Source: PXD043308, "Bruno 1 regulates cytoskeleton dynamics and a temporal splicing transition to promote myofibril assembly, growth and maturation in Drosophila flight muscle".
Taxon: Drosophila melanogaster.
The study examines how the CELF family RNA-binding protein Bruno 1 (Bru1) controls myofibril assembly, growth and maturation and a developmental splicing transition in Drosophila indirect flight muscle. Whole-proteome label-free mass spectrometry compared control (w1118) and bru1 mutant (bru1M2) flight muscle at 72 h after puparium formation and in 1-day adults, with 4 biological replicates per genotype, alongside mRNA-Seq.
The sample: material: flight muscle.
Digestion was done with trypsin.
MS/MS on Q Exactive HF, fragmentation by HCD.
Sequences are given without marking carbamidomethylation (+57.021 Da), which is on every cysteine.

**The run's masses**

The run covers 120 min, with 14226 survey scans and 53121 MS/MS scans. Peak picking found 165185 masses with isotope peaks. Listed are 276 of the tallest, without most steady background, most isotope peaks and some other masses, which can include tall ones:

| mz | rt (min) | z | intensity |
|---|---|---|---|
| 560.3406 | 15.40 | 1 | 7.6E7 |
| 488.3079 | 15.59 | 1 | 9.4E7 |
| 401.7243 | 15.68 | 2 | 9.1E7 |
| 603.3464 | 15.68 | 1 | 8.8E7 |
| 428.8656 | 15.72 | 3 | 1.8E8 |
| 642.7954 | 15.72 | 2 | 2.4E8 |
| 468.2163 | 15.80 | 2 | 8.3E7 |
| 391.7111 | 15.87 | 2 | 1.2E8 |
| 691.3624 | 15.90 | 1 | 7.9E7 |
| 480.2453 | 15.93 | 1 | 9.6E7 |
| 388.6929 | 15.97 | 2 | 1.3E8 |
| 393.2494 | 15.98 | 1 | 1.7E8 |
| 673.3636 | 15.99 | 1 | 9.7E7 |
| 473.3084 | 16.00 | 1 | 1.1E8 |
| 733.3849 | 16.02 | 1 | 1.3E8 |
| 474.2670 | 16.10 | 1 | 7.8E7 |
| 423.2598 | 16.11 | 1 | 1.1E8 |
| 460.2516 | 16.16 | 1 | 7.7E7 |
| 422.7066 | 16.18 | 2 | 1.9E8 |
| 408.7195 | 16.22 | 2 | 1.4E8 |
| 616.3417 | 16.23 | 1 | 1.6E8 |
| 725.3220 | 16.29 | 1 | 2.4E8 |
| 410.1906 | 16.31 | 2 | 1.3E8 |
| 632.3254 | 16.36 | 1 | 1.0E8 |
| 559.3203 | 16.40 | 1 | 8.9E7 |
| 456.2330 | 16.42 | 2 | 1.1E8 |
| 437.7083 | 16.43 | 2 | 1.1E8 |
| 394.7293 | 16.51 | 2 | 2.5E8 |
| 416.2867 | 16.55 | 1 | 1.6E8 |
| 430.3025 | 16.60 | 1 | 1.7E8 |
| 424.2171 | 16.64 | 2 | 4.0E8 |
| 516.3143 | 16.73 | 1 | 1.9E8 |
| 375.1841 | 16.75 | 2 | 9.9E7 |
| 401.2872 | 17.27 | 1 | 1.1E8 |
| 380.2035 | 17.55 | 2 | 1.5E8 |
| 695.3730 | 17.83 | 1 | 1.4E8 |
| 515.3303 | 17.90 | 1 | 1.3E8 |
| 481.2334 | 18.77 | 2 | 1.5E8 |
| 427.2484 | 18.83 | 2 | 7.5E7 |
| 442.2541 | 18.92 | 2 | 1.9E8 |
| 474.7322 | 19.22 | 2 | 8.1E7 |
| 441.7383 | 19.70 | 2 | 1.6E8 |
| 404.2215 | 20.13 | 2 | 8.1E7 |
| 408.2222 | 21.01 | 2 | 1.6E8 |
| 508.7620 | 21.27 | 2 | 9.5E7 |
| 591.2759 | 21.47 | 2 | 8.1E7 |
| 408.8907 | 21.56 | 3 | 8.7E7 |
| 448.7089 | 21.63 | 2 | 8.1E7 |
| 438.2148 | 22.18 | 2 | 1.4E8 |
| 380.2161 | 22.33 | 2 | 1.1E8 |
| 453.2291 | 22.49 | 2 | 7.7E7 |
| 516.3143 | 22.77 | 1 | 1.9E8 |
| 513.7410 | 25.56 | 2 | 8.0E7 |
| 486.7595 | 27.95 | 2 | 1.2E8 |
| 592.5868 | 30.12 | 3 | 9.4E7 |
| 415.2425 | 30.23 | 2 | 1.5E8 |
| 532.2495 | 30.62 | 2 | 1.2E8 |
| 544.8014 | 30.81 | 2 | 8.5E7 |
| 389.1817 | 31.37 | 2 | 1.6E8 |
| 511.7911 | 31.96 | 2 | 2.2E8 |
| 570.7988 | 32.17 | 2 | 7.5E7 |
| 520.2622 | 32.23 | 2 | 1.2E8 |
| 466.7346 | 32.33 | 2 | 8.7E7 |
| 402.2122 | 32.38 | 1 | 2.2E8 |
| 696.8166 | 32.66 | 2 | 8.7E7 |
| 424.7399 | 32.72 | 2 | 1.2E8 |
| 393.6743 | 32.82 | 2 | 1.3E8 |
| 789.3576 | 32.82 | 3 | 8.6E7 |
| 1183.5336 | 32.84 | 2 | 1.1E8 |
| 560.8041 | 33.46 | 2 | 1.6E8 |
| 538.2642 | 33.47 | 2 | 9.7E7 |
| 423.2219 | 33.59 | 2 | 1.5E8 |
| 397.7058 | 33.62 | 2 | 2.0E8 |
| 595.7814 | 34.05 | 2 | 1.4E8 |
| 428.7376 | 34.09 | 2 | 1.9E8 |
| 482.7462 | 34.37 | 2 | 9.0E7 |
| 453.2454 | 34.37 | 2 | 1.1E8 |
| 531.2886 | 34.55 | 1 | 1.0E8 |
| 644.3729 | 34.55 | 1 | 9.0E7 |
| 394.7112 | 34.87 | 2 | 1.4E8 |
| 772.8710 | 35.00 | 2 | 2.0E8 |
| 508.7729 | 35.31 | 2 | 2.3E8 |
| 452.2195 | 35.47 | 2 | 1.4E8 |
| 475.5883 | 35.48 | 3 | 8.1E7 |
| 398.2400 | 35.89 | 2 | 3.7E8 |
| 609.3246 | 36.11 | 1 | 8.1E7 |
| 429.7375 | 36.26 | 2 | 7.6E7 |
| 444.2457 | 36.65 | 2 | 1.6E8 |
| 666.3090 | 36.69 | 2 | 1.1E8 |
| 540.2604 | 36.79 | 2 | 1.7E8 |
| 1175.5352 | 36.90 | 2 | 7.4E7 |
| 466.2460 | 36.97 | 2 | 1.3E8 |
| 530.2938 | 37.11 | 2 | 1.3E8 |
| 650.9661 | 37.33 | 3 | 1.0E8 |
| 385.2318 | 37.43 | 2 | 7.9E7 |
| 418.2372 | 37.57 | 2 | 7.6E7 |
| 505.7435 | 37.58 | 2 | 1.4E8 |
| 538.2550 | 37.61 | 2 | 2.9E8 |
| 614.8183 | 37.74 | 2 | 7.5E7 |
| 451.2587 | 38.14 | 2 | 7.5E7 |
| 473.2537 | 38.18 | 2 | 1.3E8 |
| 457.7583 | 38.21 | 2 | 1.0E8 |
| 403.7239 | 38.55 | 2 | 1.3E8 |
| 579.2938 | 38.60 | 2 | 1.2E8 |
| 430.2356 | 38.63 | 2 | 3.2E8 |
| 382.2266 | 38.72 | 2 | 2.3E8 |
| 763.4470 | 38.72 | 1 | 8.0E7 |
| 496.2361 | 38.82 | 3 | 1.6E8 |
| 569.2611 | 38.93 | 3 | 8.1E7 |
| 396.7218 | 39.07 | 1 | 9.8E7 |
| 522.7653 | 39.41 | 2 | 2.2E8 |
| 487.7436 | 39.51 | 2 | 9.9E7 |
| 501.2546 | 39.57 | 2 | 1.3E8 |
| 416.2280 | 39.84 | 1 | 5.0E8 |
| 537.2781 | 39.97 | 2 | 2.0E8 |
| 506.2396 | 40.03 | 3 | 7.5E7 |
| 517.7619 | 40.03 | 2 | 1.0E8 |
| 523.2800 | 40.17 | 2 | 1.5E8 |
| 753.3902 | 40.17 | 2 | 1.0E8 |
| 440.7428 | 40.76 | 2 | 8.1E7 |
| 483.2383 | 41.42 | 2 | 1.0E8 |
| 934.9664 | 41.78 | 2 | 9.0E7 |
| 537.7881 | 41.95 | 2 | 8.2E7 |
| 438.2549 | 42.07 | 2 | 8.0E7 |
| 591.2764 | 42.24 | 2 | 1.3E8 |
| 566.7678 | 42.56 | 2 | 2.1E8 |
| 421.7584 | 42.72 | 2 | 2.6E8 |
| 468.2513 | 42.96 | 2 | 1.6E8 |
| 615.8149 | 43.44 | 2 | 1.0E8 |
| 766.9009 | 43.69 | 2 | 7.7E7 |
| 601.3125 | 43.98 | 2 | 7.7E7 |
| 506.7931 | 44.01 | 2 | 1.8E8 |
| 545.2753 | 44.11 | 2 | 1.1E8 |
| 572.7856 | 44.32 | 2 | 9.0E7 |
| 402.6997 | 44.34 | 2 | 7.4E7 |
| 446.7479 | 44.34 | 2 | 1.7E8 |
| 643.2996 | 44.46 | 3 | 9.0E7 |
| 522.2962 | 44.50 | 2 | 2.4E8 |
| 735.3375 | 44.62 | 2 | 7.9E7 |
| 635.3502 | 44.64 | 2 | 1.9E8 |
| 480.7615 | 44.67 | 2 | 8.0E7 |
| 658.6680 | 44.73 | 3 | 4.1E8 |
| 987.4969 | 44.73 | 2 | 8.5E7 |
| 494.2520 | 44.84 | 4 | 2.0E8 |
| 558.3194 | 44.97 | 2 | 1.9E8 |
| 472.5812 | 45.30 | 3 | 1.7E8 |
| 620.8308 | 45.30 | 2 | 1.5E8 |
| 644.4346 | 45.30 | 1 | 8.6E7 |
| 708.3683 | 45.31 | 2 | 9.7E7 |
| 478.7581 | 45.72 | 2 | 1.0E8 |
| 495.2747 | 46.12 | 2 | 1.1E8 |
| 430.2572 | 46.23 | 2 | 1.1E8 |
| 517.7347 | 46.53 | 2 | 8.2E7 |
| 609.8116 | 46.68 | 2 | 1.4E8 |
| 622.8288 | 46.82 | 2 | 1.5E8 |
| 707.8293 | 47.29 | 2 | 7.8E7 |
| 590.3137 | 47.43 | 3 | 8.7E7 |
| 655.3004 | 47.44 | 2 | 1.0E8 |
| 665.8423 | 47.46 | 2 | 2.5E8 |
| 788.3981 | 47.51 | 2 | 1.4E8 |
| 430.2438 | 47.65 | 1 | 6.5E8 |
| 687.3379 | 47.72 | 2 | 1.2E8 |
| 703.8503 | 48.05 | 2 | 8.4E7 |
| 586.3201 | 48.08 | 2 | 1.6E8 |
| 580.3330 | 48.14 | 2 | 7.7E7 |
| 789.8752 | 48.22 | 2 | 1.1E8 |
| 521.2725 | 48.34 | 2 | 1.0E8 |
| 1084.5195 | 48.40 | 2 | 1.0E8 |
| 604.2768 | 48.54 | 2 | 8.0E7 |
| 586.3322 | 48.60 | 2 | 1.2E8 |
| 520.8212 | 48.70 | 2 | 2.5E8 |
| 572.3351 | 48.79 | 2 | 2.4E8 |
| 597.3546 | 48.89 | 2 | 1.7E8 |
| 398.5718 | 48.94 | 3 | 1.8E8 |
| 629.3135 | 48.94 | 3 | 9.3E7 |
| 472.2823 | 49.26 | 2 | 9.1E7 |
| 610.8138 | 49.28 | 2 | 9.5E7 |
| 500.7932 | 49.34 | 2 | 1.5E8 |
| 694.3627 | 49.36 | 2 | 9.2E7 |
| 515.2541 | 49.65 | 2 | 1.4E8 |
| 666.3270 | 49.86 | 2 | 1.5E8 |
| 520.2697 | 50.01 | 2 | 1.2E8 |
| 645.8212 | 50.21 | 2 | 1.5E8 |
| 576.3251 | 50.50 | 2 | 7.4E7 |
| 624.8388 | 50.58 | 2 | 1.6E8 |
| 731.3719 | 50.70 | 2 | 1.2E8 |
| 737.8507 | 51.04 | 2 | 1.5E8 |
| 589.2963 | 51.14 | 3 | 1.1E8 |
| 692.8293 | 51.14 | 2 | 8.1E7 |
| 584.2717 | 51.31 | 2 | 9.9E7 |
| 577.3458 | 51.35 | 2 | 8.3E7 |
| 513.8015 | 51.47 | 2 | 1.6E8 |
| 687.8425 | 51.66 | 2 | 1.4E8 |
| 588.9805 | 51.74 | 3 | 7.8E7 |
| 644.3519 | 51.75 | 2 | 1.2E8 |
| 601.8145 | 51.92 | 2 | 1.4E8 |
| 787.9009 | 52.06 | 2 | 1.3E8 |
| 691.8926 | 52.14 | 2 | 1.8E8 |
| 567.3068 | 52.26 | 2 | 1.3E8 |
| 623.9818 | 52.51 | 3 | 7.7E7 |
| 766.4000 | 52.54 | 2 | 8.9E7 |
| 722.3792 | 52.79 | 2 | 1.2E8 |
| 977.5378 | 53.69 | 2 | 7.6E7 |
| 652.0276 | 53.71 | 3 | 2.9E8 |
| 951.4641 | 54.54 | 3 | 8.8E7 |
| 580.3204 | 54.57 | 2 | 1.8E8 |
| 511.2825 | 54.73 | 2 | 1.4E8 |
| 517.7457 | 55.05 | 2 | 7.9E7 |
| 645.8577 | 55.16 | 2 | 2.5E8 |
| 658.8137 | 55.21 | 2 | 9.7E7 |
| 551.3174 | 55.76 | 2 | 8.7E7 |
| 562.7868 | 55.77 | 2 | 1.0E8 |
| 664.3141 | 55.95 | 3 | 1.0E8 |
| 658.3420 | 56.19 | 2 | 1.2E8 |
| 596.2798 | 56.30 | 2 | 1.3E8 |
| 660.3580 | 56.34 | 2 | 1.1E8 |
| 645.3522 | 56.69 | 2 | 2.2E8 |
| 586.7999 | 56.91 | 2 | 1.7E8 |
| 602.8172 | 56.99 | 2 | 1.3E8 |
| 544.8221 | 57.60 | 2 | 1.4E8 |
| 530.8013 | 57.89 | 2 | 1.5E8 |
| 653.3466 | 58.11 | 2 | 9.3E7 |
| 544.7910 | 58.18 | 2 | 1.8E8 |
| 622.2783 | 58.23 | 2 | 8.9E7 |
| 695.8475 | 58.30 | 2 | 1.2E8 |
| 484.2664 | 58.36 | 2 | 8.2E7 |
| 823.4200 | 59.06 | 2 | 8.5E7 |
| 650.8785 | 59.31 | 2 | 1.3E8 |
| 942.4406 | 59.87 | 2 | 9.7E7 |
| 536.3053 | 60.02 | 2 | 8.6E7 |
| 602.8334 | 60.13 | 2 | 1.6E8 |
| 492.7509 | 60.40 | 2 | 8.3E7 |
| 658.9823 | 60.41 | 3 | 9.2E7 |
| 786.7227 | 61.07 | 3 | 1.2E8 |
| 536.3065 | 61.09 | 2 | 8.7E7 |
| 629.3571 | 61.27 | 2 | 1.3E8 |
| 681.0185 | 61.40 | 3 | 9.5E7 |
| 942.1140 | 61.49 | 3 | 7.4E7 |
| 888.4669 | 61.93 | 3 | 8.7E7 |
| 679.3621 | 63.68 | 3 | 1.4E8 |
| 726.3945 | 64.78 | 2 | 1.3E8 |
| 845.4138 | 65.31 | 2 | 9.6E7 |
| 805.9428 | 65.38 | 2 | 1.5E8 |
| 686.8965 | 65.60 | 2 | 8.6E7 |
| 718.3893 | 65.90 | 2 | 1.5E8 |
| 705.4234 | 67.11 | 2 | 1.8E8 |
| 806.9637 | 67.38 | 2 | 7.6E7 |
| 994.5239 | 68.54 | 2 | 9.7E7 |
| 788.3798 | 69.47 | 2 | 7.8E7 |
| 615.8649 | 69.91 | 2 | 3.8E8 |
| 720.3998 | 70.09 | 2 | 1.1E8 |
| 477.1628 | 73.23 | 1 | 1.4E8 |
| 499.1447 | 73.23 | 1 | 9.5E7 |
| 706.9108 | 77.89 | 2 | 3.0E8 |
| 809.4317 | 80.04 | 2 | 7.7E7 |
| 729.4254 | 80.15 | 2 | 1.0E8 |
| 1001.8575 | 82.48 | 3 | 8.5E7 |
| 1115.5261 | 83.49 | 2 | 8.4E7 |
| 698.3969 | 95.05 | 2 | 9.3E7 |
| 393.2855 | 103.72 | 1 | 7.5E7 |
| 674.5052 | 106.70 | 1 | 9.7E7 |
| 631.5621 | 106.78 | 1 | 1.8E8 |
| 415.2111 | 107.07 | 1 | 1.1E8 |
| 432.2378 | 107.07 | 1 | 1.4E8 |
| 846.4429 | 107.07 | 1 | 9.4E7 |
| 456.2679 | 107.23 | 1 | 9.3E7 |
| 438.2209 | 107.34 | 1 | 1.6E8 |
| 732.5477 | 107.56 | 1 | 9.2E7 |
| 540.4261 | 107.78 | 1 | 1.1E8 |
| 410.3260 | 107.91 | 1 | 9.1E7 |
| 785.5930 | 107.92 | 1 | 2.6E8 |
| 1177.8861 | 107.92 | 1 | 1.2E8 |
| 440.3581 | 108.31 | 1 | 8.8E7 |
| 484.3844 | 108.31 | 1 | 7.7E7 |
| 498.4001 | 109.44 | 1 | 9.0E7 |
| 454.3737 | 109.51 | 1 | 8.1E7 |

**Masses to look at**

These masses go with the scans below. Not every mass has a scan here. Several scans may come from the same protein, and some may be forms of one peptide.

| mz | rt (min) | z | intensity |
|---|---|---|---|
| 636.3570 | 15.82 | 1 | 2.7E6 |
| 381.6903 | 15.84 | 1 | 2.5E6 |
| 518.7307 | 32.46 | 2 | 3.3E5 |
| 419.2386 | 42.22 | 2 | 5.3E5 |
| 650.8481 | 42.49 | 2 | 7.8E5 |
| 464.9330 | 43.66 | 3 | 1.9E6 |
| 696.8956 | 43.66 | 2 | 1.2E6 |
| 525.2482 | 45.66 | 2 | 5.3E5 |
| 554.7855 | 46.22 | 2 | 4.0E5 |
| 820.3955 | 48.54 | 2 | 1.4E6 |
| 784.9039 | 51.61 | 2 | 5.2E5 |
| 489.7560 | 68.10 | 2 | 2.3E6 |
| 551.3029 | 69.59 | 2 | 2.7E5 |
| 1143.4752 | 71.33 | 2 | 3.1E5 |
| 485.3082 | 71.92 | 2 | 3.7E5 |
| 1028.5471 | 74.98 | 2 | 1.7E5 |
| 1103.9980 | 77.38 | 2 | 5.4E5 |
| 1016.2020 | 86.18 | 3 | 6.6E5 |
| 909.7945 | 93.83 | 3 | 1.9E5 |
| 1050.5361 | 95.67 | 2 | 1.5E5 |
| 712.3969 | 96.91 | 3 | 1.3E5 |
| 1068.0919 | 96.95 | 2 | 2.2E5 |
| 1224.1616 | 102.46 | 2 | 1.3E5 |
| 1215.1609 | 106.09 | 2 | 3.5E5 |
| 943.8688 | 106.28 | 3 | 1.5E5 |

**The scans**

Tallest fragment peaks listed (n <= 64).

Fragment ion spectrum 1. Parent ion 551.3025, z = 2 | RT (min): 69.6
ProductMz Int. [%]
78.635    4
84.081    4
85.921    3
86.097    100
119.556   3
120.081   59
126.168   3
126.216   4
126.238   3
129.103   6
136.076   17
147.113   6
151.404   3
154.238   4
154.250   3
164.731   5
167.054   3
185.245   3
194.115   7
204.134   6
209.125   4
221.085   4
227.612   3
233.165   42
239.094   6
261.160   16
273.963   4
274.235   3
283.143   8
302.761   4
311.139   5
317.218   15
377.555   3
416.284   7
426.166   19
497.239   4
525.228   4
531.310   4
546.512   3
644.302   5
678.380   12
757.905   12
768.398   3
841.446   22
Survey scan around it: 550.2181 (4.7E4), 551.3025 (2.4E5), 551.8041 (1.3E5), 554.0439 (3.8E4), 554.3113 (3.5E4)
Interpretation: IFYFDVLGK, almost certain
Fragment matches: 147.113 y1 +K, 204.134 y2 +G, 317.218 y3 +L, 416.284 y4 +V, 531.310 y5 +D, 678.380 y6 +F, 841.446 y7 +Y, 261.160 b2 +IF, 129.103 y1-H2O, 233.165 a2, 283.143 FY-CO internal, 311.139 FY internal, 426.166 YFD internal, 84.081 imm(K-NH3), 86.097 imm(L/I), 120.081 imm(F), 136.076 imm(Y)

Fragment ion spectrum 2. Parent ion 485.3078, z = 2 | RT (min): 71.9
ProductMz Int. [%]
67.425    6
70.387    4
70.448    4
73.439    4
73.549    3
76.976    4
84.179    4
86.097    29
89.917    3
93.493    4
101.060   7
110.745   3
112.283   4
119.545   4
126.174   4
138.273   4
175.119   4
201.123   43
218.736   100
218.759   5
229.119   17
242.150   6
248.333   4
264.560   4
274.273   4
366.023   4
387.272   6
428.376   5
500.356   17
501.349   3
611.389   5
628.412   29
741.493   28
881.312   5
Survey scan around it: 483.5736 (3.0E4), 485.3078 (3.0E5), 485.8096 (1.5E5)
Interpretation: DILQLLVR, almost certain
Fragment matches: 175.119 y1 +R, 387.272 y3 +LV, 500.356 y4 +L, 628.412 y5 +Q, 741.493 y6 +L, 229.119 b2 +DI, 611.389 y5-NH3, 201.123 a2, 242.150 LQ internal, 86.097 imm(L/I)

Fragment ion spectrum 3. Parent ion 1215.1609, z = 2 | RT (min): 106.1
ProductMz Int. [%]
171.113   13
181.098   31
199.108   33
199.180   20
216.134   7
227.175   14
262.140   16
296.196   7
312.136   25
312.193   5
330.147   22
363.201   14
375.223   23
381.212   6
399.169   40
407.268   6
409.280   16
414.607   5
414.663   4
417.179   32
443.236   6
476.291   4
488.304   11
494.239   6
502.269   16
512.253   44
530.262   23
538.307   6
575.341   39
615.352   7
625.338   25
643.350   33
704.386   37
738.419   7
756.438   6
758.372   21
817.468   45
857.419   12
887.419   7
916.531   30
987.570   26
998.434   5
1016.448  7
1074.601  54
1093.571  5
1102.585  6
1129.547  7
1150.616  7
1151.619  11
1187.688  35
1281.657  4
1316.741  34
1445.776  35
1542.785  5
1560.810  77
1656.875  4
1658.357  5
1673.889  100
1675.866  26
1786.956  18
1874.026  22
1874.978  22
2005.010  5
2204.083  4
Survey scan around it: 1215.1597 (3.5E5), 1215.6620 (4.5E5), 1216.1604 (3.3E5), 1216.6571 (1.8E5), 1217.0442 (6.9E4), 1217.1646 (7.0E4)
Interpretation: LLPTMSILDEELSAVIESLLDK, almost certain
Fragment matches: 262.140 y2 +DK, 375.223 y3 +L, 488.304 y4 +L, 575.341 y5 +S, 704.386 y6 +E, 817.468 y7 +I, 916.531 y8 +V, 987.570 y9 +A, 1074.601 y10 +S, 1187.688 y11 +L, 1316.741 y12 +E, 1445.776 y13 +E, 1560.810 y14 +D, 1673.889 y15 +L, 1786.956 y16 +I, 1874.026 y17 +S, 2005.010 y18 +M, 227.175 b2 +LL, 643.350 b6, 756.438 b7 +I, 1542.785 y14-H2O, 1656.875 y15-NH3, 1093.571 y20-NH3 2+, 407.268 b4-H2O, 538.307 b5-H2O, 625.338 b6-H2O, 738.419 b7-H2O, 199.180 a2, 615.352 a6, 171.113 AV internal, 181.098 PT-H2O internal, 199.108 PT internal, 312.136 PTM-H2O internal, 312.193 LPT internal, 330.147 PTM internal, 417.179 PTMS internal, 530.262 PTMSI internal

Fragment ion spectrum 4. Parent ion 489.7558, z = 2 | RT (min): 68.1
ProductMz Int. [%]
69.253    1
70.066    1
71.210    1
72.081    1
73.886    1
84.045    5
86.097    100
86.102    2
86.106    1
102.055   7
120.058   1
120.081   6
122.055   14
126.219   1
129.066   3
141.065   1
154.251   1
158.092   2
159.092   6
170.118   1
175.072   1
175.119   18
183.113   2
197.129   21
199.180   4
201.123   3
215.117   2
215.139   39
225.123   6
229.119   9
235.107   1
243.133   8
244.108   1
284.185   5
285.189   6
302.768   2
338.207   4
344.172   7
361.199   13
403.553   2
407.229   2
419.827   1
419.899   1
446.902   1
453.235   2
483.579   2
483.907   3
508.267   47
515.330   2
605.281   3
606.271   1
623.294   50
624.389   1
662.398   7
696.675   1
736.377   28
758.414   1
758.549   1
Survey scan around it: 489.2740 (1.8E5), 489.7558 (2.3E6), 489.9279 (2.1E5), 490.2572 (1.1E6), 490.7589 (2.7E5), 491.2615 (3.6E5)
Interpretation: ELLDFWR, almost certain
Fragment matches: 175.119 y1 +R, 361.199 y2 +W, 508.267 y3 +F, 623.294 y4 +D, 736.377 y5 +L, 243.133 b2 +EL, 158.092 y1-NH3, 344.172 y2-NH3, 605.281 y4-H2O, 606.271 y4-NH3, 225.123 b2-H2O, 338.207 b3-H2O, 453.235 b4-H2O, 102.055 a1, 215.139 a2, 201.123 LD-CO internal, 229.119 LD internal, 84.045 imm(E-H2O), 86.097 imm(L/I), 120.081 imm(F), 159.092 imm(W)

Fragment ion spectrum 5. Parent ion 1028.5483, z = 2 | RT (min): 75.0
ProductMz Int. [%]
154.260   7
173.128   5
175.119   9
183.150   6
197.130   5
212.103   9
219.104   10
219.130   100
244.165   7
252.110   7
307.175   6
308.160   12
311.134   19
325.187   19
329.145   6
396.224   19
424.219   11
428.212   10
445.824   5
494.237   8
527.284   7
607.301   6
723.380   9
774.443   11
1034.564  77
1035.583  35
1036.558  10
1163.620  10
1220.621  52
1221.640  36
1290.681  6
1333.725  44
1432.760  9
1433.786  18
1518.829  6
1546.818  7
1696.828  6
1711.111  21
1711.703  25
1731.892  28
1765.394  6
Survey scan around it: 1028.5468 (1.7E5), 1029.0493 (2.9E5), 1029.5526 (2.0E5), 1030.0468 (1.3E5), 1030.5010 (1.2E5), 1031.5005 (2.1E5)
Interpretation: NPLGQNVLGEPYPFELIR, almost certain
Fragment matches: 175.119 y1 +R, 774.443 y6, 1034.564 y8 +PY, 1163.620 y9 +E, 1220.621 y10 +G, 1333.725 y11 +L, 1432.760 y12 +V, 1546.818 y13 +N, 1731.892 y15 +GQ, 212.103 b2 +NP, 325.187 b3 +L, 723.380 b7, 307.175 b3-H2O, 308.160 b3-NH3, 396.224 PLGQ internal

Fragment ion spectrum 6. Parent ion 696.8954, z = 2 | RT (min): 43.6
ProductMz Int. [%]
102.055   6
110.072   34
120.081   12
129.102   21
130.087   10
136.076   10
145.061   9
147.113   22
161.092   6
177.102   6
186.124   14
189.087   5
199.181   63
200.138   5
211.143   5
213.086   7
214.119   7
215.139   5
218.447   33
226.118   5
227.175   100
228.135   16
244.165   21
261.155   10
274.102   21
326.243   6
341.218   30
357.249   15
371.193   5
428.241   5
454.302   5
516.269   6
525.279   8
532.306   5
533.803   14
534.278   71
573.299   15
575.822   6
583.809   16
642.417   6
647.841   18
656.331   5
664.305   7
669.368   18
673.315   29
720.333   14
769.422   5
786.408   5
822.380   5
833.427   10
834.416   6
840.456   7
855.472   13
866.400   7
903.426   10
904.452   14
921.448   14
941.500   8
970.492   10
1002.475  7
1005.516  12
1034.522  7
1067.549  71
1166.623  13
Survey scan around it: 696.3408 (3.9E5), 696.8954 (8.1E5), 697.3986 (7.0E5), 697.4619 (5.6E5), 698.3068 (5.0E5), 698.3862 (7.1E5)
Interpretation: IIVPDSVHQASVK, almost certain
Fragment matches: 147.113 y1 +K, 532.306 y5, 669.368 y6 +H, 855.472 y8 +SV, 428.241 y8 2+, 970.492 y9 +D, 1067.549 y10 +P, 534.278 y10 2+, 1166.623 y11 +V, 583.809 y11 2+, 227.175 b2 +II, 326.243 b3 +V, 129.102 y1-H2O, 130.087 y1-NH3, 525.279 y10-H2O 2+, 199.181 a2, 213.086 PD internal, 664.305 PDSVHQ internal, 110.072 imm(H)

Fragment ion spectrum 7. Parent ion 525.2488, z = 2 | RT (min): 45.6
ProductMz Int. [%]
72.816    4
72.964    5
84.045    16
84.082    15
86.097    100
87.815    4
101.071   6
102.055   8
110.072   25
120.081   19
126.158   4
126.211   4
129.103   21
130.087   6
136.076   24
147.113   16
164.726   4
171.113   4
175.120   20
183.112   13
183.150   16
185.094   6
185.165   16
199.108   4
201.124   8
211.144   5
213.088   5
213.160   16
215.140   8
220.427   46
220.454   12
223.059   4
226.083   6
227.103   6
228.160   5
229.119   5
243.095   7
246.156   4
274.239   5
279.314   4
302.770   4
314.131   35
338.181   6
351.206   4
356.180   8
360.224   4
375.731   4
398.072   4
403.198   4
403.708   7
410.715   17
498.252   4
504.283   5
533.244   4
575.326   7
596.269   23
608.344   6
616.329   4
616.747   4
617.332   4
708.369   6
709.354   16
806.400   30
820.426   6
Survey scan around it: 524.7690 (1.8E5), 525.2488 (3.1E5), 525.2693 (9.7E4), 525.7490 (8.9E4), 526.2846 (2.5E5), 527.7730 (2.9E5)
Interpretation: ENPLEEYR, almost certain
Fragment matches: 175.120 y1 +R, 338.181 y2 +Y, 596.269 y4 +EE, 709.354 y5 +L, 806.400 y6 +P, 403.708 y6 2+, 226.083 b2-H2O, 102.055 a1, 84.045 imm(E-H2O), 86.097 imm(L/I), 136.076 imm(Y)

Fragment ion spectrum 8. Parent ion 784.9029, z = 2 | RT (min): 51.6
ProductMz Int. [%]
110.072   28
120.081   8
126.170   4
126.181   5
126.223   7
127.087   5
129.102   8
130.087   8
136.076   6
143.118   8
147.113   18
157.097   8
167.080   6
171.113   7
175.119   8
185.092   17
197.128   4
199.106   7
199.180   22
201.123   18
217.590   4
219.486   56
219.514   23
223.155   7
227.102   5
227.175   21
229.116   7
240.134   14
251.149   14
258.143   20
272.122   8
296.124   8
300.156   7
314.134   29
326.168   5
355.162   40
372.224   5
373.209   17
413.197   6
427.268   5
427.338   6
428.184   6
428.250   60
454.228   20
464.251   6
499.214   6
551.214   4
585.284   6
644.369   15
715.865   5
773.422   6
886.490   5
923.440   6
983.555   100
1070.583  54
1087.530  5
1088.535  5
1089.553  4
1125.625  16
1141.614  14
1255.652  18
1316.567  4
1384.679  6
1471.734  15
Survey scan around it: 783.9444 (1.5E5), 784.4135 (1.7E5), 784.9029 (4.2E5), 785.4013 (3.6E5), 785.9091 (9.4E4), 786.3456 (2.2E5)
Interpretation: PSENASPLELEVQR, almost certain
Fragment matches: 175.119 y1 +R, 644.369 y5, 773.422 y6 +E, 886.490 y7 +L, 983.555 y8 +P, 1070.583 y9 +S, 1141.614 y10 +A, 1255.652 y11 +N, 1384.679 y12 +E, 1471.734 y13 +S, 185.092 b2 +PS, 314.134 b3 +E, 428.184 b4 +N, 499.214 b5 +A, 167.080 b2-H2O, 296.124 b3-H2O, 157.097 a2

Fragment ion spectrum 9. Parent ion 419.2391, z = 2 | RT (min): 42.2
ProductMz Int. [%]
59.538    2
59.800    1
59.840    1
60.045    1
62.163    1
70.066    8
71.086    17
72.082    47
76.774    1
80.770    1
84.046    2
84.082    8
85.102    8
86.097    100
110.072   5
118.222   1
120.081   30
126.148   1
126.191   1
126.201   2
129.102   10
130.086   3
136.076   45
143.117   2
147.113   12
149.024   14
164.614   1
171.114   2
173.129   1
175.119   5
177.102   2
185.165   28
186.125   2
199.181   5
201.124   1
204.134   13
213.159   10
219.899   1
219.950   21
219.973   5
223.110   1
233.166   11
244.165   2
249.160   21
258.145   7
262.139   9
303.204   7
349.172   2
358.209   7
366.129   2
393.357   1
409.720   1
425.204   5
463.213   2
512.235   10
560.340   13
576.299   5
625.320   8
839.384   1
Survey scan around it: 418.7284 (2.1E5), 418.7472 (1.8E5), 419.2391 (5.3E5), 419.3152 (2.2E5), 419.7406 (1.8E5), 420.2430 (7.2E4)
Interpretation: VLLSYDK, almost certain
Fragment matches: 147.113 y1 +K, 262.139 y2 +D, 425.204 y3 +Y, 512.235 y4 +S, 625.320 y5 +L, 213.159 b2 +VL, 129.102 y1-H2O, 130.086 y1-NH3, 185.165 a2, 173.129 LS-CO internal, 201.124 LS internal, 366.129 SYD internal, 60.045 imm(S), 72.082 imm(V), 84.082 imm(K-NH3), 86.097 imm(L/I), 136.076 imm(Y)

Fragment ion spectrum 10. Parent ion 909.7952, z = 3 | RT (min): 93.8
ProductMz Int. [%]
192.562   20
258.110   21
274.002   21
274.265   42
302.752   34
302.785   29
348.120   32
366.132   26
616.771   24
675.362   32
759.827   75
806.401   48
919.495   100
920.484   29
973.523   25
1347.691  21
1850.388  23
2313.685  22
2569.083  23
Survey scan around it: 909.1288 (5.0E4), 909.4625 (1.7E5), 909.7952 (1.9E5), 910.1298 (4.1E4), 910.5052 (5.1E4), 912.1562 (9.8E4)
Interpretation: DSYLTTVVEQEINNTVLMSQELAK selected as M+2, about even
Fragment matches: 675.362 y6, 806.401 y7 +M, 919.495 y8 +L, 1347.691 y12, 366.132 b3 +DSY, 348.120 b3-H2O, 258.110 EQ internal

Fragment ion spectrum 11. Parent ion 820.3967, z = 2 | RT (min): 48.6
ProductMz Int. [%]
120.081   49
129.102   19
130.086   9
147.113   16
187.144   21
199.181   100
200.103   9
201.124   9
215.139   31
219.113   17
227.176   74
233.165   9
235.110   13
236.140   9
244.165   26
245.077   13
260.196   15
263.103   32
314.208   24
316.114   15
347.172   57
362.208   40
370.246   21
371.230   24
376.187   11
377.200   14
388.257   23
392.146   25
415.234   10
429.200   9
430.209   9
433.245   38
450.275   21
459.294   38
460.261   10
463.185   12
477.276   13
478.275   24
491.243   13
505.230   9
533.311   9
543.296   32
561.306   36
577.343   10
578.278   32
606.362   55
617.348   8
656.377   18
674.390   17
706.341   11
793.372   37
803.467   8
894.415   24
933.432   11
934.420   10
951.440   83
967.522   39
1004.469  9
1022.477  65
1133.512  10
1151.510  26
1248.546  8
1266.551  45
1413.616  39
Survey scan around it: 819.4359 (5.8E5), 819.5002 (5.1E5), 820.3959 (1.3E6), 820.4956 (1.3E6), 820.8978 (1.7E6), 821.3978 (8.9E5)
Interpretation: LLFDEAGTSQSNTEK, almost certain
Fragment matches: 147.113 y1 +K, 377.200 y3 +TE, 491.243 y4 +N, 578.278 y5 +S, 706.341 y6 +Q, 793.372 y7 +S, 894.415 y8 +T, 951.440 y9 +G, 1022.477 y10 +A, 1151.510 y11 +E, 1266.551 y12 +D, 1413.616 y13 +F, 227.176 b2 +LL, 129.102 y1-H2O, 130.086 y1-NH3, 933.432 y9-H2O, 934.420 y9-NH3, 1004.469 y10-H2O, 1133.512 y11-H2O, 1248.546 y12-H2O, 199.181 a2, 235.110 FD-CO internal, 245.077 DE internal, 263.103 FD internal, 316.114 DEA internal, 376.187 LFD internal, 392.146 FDE internal, 463.185 FDEA internal, 505.230 LFDE internal, 120.081 imm(F)

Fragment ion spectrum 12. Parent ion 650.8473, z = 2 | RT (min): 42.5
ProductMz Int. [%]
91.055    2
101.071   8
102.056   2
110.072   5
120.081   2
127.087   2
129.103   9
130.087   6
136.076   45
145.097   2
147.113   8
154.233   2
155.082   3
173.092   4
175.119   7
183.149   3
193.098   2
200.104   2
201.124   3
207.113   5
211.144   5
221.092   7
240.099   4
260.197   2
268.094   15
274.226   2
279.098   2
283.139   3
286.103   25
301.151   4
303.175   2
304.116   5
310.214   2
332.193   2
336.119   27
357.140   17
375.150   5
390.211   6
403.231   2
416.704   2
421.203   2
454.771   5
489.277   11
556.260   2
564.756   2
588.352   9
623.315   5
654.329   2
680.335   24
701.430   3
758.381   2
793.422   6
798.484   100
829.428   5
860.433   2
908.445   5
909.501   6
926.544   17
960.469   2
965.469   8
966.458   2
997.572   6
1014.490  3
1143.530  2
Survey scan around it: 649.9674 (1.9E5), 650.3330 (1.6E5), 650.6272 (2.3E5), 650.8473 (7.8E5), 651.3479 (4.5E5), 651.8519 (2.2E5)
Interpretation: DSTAQPLVVSGAR, almost certain
Fragment matches: 175.119 y1 +R, 303.175 y3 +GA, 390.211 y4 +S, 489.277 y5 +V, 588.352 y6 +V, 701.430 y7 +L, 798.484 y8 +P, 926.544 y9 +Q, 997.572 y10 +A, 304.116 b3 +DST, 375.150 b4 +A, 909.501 y9-NH3, 454.771 y9-H2O 2+, 286.103 b3-H2O, 357.140 b4-H2O, 145.097 TA-CO internal, 155.082 TA-H2O internal, 173.092 TA internal, 183.149 PL-CO internal, 200.104 AQ internal, 211.144 PL internal, 283.139 TAQ-H2O internal, 301.151 TAQ internal, 310.214 PLV internal, 101.071 imm(Q)

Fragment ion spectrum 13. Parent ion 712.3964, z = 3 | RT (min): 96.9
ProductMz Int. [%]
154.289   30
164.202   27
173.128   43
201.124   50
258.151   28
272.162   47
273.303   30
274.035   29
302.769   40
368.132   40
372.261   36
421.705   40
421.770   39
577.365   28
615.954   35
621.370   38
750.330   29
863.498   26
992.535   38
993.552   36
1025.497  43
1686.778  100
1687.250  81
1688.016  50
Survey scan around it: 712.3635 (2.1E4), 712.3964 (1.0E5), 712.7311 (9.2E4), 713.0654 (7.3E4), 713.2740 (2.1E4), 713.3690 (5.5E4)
Interpretation: SIAITPATQFLEELAVYLR, highly likely
Fragment matches: 621.370 y5, 863.498 y7 +EL, 992.535 y8 +E, 201.124 b2 +SI, 272.162 b3 +A, 173.128 a2

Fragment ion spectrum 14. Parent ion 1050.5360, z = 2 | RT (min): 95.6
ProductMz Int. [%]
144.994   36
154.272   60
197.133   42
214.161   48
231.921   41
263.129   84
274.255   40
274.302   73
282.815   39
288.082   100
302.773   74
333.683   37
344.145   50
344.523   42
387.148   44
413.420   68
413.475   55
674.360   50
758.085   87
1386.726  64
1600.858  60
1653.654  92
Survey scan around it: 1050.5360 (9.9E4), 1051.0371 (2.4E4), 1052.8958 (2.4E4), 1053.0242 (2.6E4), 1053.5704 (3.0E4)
Interpretation: DGDVLDVELIDDVVDEVIK, about even
Fragment matches: 1386.726 y12, 1600.858 y14 +DV, 288.082 b3 +DGD, 387.148 b4 +V, 344.145 DVE internal

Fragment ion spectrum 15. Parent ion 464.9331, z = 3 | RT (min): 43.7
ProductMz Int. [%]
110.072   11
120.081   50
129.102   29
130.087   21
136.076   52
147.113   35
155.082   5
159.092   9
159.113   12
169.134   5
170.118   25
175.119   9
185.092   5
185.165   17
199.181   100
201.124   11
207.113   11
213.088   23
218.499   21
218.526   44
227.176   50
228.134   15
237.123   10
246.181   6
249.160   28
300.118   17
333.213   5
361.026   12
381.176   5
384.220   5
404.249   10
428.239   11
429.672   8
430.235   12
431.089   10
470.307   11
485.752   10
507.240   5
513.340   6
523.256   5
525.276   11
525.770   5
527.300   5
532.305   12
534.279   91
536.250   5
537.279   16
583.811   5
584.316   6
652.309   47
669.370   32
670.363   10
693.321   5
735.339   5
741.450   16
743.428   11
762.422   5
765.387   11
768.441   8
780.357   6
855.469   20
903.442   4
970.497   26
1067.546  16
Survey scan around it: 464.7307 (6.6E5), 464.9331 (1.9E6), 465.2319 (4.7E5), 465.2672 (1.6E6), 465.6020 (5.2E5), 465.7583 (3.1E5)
Same neutral mass as scan 6, at another charge and at about the same time. The peaks in common include scan 6's y5, y6, y8, y8 2+, y9, y10, y10 2+ and y11 2+.
Interpretation: IIVPDSVHQASVK, almost certain
Fragment matches: 147.113 y1 +K, 246.181 y2 +V, 333.213 y3 +S, 404.249 y4 +A, 532.305 y5 +Q, 669.370 y6 +H, 768.441 y7 +V, 855.469 y8 +S, 428.239 y8 2+, 970.497 y9 +D, 485.752 y9 2+, 1067.546 y10 +P, 534.279 y10 2+, 583.811 y11 2+ +V, 227.176 b2 +II, 129.102 y1-H2O, 130.087 y1-NH3, 525.276 y10-H2O 2+, 525.770 y10-NH3 2+, 199.181 a2, 185.092 PD-CO internal, 213.088 PD internal, 300.118 PDS internal, 536.250 PDSVH internal, 110.072 imm(H), 584.316 y11 2+ isotope

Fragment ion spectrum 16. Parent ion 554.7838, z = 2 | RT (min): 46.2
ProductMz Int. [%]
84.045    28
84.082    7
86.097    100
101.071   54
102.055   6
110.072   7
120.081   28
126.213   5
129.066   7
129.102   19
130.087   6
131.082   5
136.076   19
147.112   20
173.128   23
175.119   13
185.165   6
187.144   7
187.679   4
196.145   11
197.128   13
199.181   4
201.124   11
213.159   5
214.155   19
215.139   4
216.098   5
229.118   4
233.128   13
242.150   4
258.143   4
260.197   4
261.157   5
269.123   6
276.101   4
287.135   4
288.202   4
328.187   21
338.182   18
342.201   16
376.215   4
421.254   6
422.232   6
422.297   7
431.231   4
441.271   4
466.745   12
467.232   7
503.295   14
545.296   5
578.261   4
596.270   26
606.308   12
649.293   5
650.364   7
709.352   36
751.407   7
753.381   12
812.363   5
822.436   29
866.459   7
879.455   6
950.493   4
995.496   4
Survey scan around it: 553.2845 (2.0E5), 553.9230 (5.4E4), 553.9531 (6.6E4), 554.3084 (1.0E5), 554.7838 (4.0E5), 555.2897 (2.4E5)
Interpretation: ASQLLEEYR, almost certain
Fragment matches: 175.119 y1 +R, 338.182 y2 +Y, 596.270 y4 +EE, 709.352 y5 +L, 822.436 y6 +L, 950.493 y7 +Q, 287.135 b3 +ASQ, 578.261 y4-H2O, 466.745 y7-H2O 2+, 269.123 b3-H2O, 753.381 b7-H2O, 131.082 a2, 84.045 imm(E-H2O), 86.097 imm(L/I), 101.071 imm(Q), 102.055 imm(E), 136.076 imm(Y)

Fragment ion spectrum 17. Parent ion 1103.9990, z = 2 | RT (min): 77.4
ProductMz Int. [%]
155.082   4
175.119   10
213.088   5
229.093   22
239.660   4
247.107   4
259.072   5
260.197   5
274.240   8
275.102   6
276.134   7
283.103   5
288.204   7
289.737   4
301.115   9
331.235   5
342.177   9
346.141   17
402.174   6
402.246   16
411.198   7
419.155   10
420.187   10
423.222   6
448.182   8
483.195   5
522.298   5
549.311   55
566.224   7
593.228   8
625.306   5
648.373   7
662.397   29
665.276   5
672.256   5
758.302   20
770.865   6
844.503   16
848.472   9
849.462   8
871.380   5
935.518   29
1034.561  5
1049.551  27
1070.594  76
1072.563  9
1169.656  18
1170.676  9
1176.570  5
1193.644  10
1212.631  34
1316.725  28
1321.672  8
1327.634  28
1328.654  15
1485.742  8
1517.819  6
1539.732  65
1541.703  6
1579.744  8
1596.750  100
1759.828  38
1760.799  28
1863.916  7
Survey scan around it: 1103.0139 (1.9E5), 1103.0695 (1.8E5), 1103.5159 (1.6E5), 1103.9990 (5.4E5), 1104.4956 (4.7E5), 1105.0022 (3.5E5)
Interpretation: GDAGFYGPDDYNSWIFNLR, almost certain
Fragment matches: 175.119 y1 +R, 288.204 y2 +L, 402.246 y3 +N, 549.311 y4 +F, 662.397 y5 +I, 848.472 y6 +W, 935.518 y7 +S, 1049.551 y8 +N, 1212.631 y9 +Y, 1327.634 y10 +D, 1539.732 y12 +PD, 1596.750 y13 +G, 1759.828 y14 +Y, 301.115 b4, 448.182 b5 +F, 1579.744 y13-NH3, 283.103 b4-H2O, 593.228 b6-H2O, 420.187 a5, 155.082 GP internal, 213.088 PD internal, 276.134 AGF internal

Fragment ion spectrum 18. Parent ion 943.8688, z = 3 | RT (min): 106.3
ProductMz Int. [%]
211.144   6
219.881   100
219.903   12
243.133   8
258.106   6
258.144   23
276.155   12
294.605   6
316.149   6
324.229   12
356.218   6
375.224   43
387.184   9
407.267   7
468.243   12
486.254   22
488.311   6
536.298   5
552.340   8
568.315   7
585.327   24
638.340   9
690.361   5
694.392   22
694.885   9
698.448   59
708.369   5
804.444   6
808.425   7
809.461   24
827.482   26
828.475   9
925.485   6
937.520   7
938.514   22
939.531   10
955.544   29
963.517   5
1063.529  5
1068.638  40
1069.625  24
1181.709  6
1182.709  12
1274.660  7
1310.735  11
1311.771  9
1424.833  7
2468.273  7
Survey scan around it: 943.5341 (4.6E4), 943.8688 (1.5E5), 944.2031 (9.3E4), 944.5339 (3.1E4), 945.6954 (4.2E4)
Interpretation: VSLDAVASTVTFTLLEILQEPLIVEK selected as M+1, highly likely
Fragment matches: 276.155 y2 +EK, 375.224 y3 +V, 488.311 y4 +I, 698.448 y6 +PL, 827.482 y7 +E, 955.544 y8 +Q, 1068.638 y9 +L, 1181.709 y10 +I, 1310.735 y11 +E, 486.254 b5, 585.327 b6 +V, 258.144 y2-H2O, 809.461 y7-H2O, 938.514 y8-NH3, 468.243 b5-H2O, 638.340 b7-H2O, 925.485 b10-H2O, 1274.660 b13-H2O, 937.520 prec-H2O 3+, 211.144 PL internal, 243.133 LE internal, 258.106 QE internal, 316.149 SLD internal, 324.229 PLI internal, 356.218 LLE internal, 387.184 SLDA internal, 552.340 PLIVE internal, 1182.709 y10 isotope

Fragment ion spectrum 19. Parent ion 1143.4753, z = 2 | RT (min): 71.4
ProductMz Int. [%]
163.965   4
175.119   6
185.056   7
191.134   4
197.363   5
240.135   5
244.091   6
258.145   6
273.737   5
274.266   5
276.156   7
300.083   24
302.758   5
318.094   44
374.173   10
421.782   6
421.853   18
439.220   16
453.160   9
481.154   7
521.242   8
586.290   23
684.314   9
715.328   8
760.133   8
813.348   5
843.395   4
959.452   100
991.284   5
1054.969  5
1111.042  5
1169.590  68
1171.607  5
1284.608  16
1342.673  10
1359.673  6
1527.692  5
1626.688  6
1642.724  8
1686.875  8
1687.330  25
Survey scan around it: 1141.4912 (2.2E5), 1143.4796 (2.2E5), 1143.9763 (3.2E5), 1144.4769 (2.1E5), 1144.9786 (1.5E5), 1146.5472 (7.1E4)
Interpretation: DSDYYDNEDPLPFEFYEK, almost certain
Fragment matches: 276.156 y2 +EK, 439.220 y3 +Y, 586.290 y4 +F, 715.328 y5 +E, 959.452 y7 +PF, 1169.590 y9 +PL, 1284.608 y10 +D, 1527.692 y12 +NE, 1642.724 y13 +D, 318.094 b3 +DSD, 481.154 b4 +Y, 258.145 y2-H2O, 813.348 y13-NH3 2+, 185.056 b2-H2O, 300.083 b3-H2O, 453.160 a4, 244.091 NE internal, 374.173 PFE internal, 521.242 PFEF internal

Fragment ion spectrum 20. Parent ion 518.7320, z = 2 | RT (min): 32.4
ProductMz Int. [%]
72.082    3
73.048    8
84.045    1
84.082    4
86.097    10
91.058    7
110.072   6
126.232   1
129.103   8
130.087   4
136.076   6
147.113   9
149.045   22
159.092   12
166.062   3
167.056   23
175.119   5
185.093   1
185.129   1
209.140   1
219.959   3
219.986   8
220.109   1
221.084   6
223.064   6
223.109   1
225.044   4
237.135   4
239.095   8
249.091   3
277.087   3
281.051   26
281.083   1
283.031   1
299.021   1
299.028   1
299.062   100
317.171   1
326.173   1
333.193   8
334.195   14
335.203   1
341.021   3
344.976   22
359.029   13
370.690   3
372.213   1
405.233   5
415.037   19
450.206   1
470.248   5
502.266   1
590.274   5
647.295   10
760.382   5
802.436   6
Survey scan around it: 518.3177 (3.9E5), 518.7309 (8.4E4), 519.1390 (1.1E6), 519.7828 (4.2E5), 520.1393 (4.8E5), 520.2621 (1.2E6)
Interpretation: M[Oxidation]ELGPSCAR, highly likely
Fragment matches: 175.119 y1 +R, 590.274 y5, 647.295 y6 +G, 760.382 y7 +L, 277.087 b2 +M[Oxidation]E, 326.173 b3-CH4SO, 249.091 a2, 84.045 imm(E-H2O), 86.097 imm(L/I)

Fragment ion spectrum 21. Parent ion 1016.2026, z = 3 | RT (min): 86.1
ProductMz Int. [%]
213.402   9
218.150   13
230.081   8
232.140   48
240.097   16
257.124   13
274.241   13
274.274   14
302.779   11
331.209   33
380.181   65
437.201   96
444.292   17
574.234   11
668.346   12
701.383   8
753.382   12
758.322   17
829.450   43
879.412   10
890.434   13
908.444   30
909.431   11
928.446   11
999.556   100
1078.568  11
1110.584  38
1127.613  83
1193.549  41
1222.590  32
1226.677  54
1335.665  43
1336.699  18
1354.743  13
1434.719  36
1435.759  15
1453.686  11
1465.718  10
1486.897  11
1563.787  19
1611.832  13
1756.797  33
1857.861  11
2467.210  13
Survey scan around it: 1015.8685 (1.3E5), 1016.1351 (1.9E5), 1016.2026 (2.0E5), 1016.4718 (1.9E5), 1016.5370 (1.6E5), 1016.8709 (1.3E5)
Interpretation: unassigned

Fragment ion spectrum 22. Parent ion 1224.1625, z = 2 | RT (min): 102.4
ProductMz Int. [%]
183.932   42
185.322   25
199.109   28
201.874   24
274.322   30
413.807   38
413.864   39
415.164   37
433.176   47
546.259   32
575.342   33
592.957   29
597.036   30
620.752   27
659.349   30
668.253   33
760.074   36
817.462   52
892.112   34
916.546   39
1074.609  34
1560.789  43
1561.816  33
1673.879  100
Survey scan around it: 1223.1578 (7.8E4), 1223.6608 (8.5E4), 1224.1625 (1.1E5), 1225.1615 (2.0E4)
Interpretation: LLPTM[Oxidation]SILDEELSAVIESLLDK selected as M+2, highly likely
Fragment matches: 575.342 y5, 817.462 y7 +IE, 916.546 y8 +V, 1074.609 y10 +SA, 1560.789 y14, 1673.879 y15 +L, 659.349 b6, 433.176 PTM[Oxidation]S internal, 546.259 PTM[Oxidation]SI internal

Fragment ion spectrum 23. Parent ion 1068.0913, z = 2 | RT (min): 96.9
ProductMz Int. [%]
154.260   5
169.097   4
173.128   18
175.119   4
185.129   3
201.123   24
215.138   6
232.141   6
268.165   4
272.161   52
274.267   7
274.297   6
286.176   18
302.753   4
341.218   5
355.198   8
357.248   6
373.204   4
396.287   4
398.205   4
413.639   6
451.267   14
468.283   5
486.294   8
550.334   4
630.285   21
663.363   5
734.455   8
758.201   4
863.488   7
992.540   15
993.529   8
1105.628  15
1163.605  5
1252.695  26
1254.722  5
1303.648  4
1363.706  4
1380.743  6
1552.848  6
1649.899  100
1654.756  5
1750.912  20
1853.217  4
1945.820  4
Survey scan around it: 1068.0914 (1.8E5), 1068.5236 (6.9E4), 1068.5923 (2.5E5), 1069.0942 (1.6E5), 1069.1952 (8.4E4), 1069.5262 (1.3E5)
The same neutral mass as scan 13, in a different charge state and at about the same time. Shared peaks include scan 13's b2, b3 and y8.
Interpretation: SIAITPATQFLEELAVYLR, almost certain
Fragment matches: 175.119 y1 +R, 451.267 y3 +YL, 550.334 y4 +V, 734.455 y6 +LA, 992.540 y8 +EE, 1105.628 y9 +L, 1252.695 y10 +F, 1380.743 y11 +Q, 1552.848 y13 +AT, 1649.899 y14 +P, 201.123 b2 +SI, 272.161 b3 +A, 486.294 b5 +IT, 468.283 b5-H2O, 173.128 a2, 169.097 PA internal, 185.129 IA internal, 215.138 IT internal, 268.165 AIT-H2O internal, 286.176 AIT internal, 398.205 PATQ internal

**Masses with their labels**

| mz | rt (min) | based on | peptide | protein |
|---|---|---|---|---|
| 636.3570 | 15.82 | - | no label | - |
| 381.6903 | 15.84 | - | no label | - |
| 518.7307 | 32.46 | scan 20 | M[Oxidation]ELGPSCAR | EndoGI |
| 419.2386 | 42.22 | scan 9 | VLLSYDK | GH25853p (Q9VIU8) |
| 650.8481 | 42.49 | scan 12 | DSTAQPLVVSGAR | GH25853p (Q9VIU8) |
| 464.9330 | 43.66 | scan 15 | IIVPDSVHQASVK | EndoGI |
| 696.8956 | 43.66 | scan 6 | IIVPDSVHQASVK | EndoGI |
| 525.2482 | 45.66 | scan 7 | ENPLEEYR | EndoGI |
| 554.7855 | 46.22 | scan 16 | ASQLLEEYR | EndoGI |
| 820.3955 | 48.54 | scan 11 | LLFDEAGTSQSNTEK | EndoGI |
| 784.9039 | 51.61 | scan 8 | PSENASPLELEVQR | GH25853p (Q9VIU8) |
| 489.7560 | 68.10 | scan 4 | ELLDFWR | EndoGI |
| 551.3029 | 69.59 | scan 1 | IFYFDVLGK | EG:34F3.5 |
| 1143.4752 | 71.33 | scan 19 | DSDYYDNEDPLPFEFYEK | EndoGI |
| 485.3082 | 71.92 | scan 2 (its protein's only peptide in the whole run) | DILQLLVR | Cyp310a1 (rests on one peptide) |
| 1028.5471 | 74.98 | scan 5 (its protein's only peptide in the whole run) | NPLGQNVLGEPYPFELIR | spz6 (rests on one peptide) |
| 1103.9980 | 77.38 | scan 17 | GDAGFYGPDDYNSWIFNLR | EndoGI |
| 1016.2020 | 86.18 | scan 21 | no label | - |
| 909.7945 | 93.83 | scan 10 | DSYLTTVVEQEINNTVLMSQELAK selected as M+2 (uncertain) | GH25853p (Q9VIU8), if the peptide is right |
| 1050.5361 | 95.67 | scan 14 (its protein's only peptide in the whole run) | DGDVLDVELIDDVVDEVIK (uncertain) | Spn, if the peptide is right (rests on one peptide) |
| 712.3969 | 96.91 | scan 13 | SIAITPATQFLEELAVYLR | EG:34F3.5 |
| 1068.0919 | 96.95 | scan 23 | SIAITPATQFLEELAVYLR | EG:34F3.5 |
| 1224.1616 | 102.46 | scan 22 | LLPTM[Oxidation]SILDEELSAVIESLLDK selected as M+2 | GH25853p (Q9VIU8) |
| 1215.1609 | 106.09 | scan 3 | LLPTMSILDEELSAVIESLLDK | GH25853p (Q9VIU8) |
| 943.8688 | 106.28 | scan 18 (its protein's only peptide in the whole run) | VSLDAVASTVTFTLLEILQEPLIVEK selected as M+1 | Cyp310a1 (rests on one peptide) |

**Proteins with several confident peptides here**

- Scans 1, 13 and 23: 2 peptides of EG:34F3.5 protein (EG:34F3.5, O77436). These scans cover residues 82-100 and 103-111 of its 421 residues.
- Scans 2 and 18: 2 peptides of Probable cytochrome P450 310a1 (Cyp310a1, Q9VJ71). These scans cover residues 237-244 and 283-308 of its 492 residues.
- Scans 3, 8, 9, 12 and 22: 4 peptides of GH25853p (Dmel\CG10132, Q9VIU8). These scans cover residues 361-374, 395-416, 475-487 and 1269-1275 of its 1361 residues. Scan 10 may belong here too.
- Scans 4, 6, 7, 11, 15, 16, 17, 19 and 20: 8 peptides of Endonuclease G inhibitor, isoform A (EndoGI, Q9V3V9). These scans cover residues 73-96, 122-128, 216-223, 234-246, 282-300 and 319-345 of its 359 residues.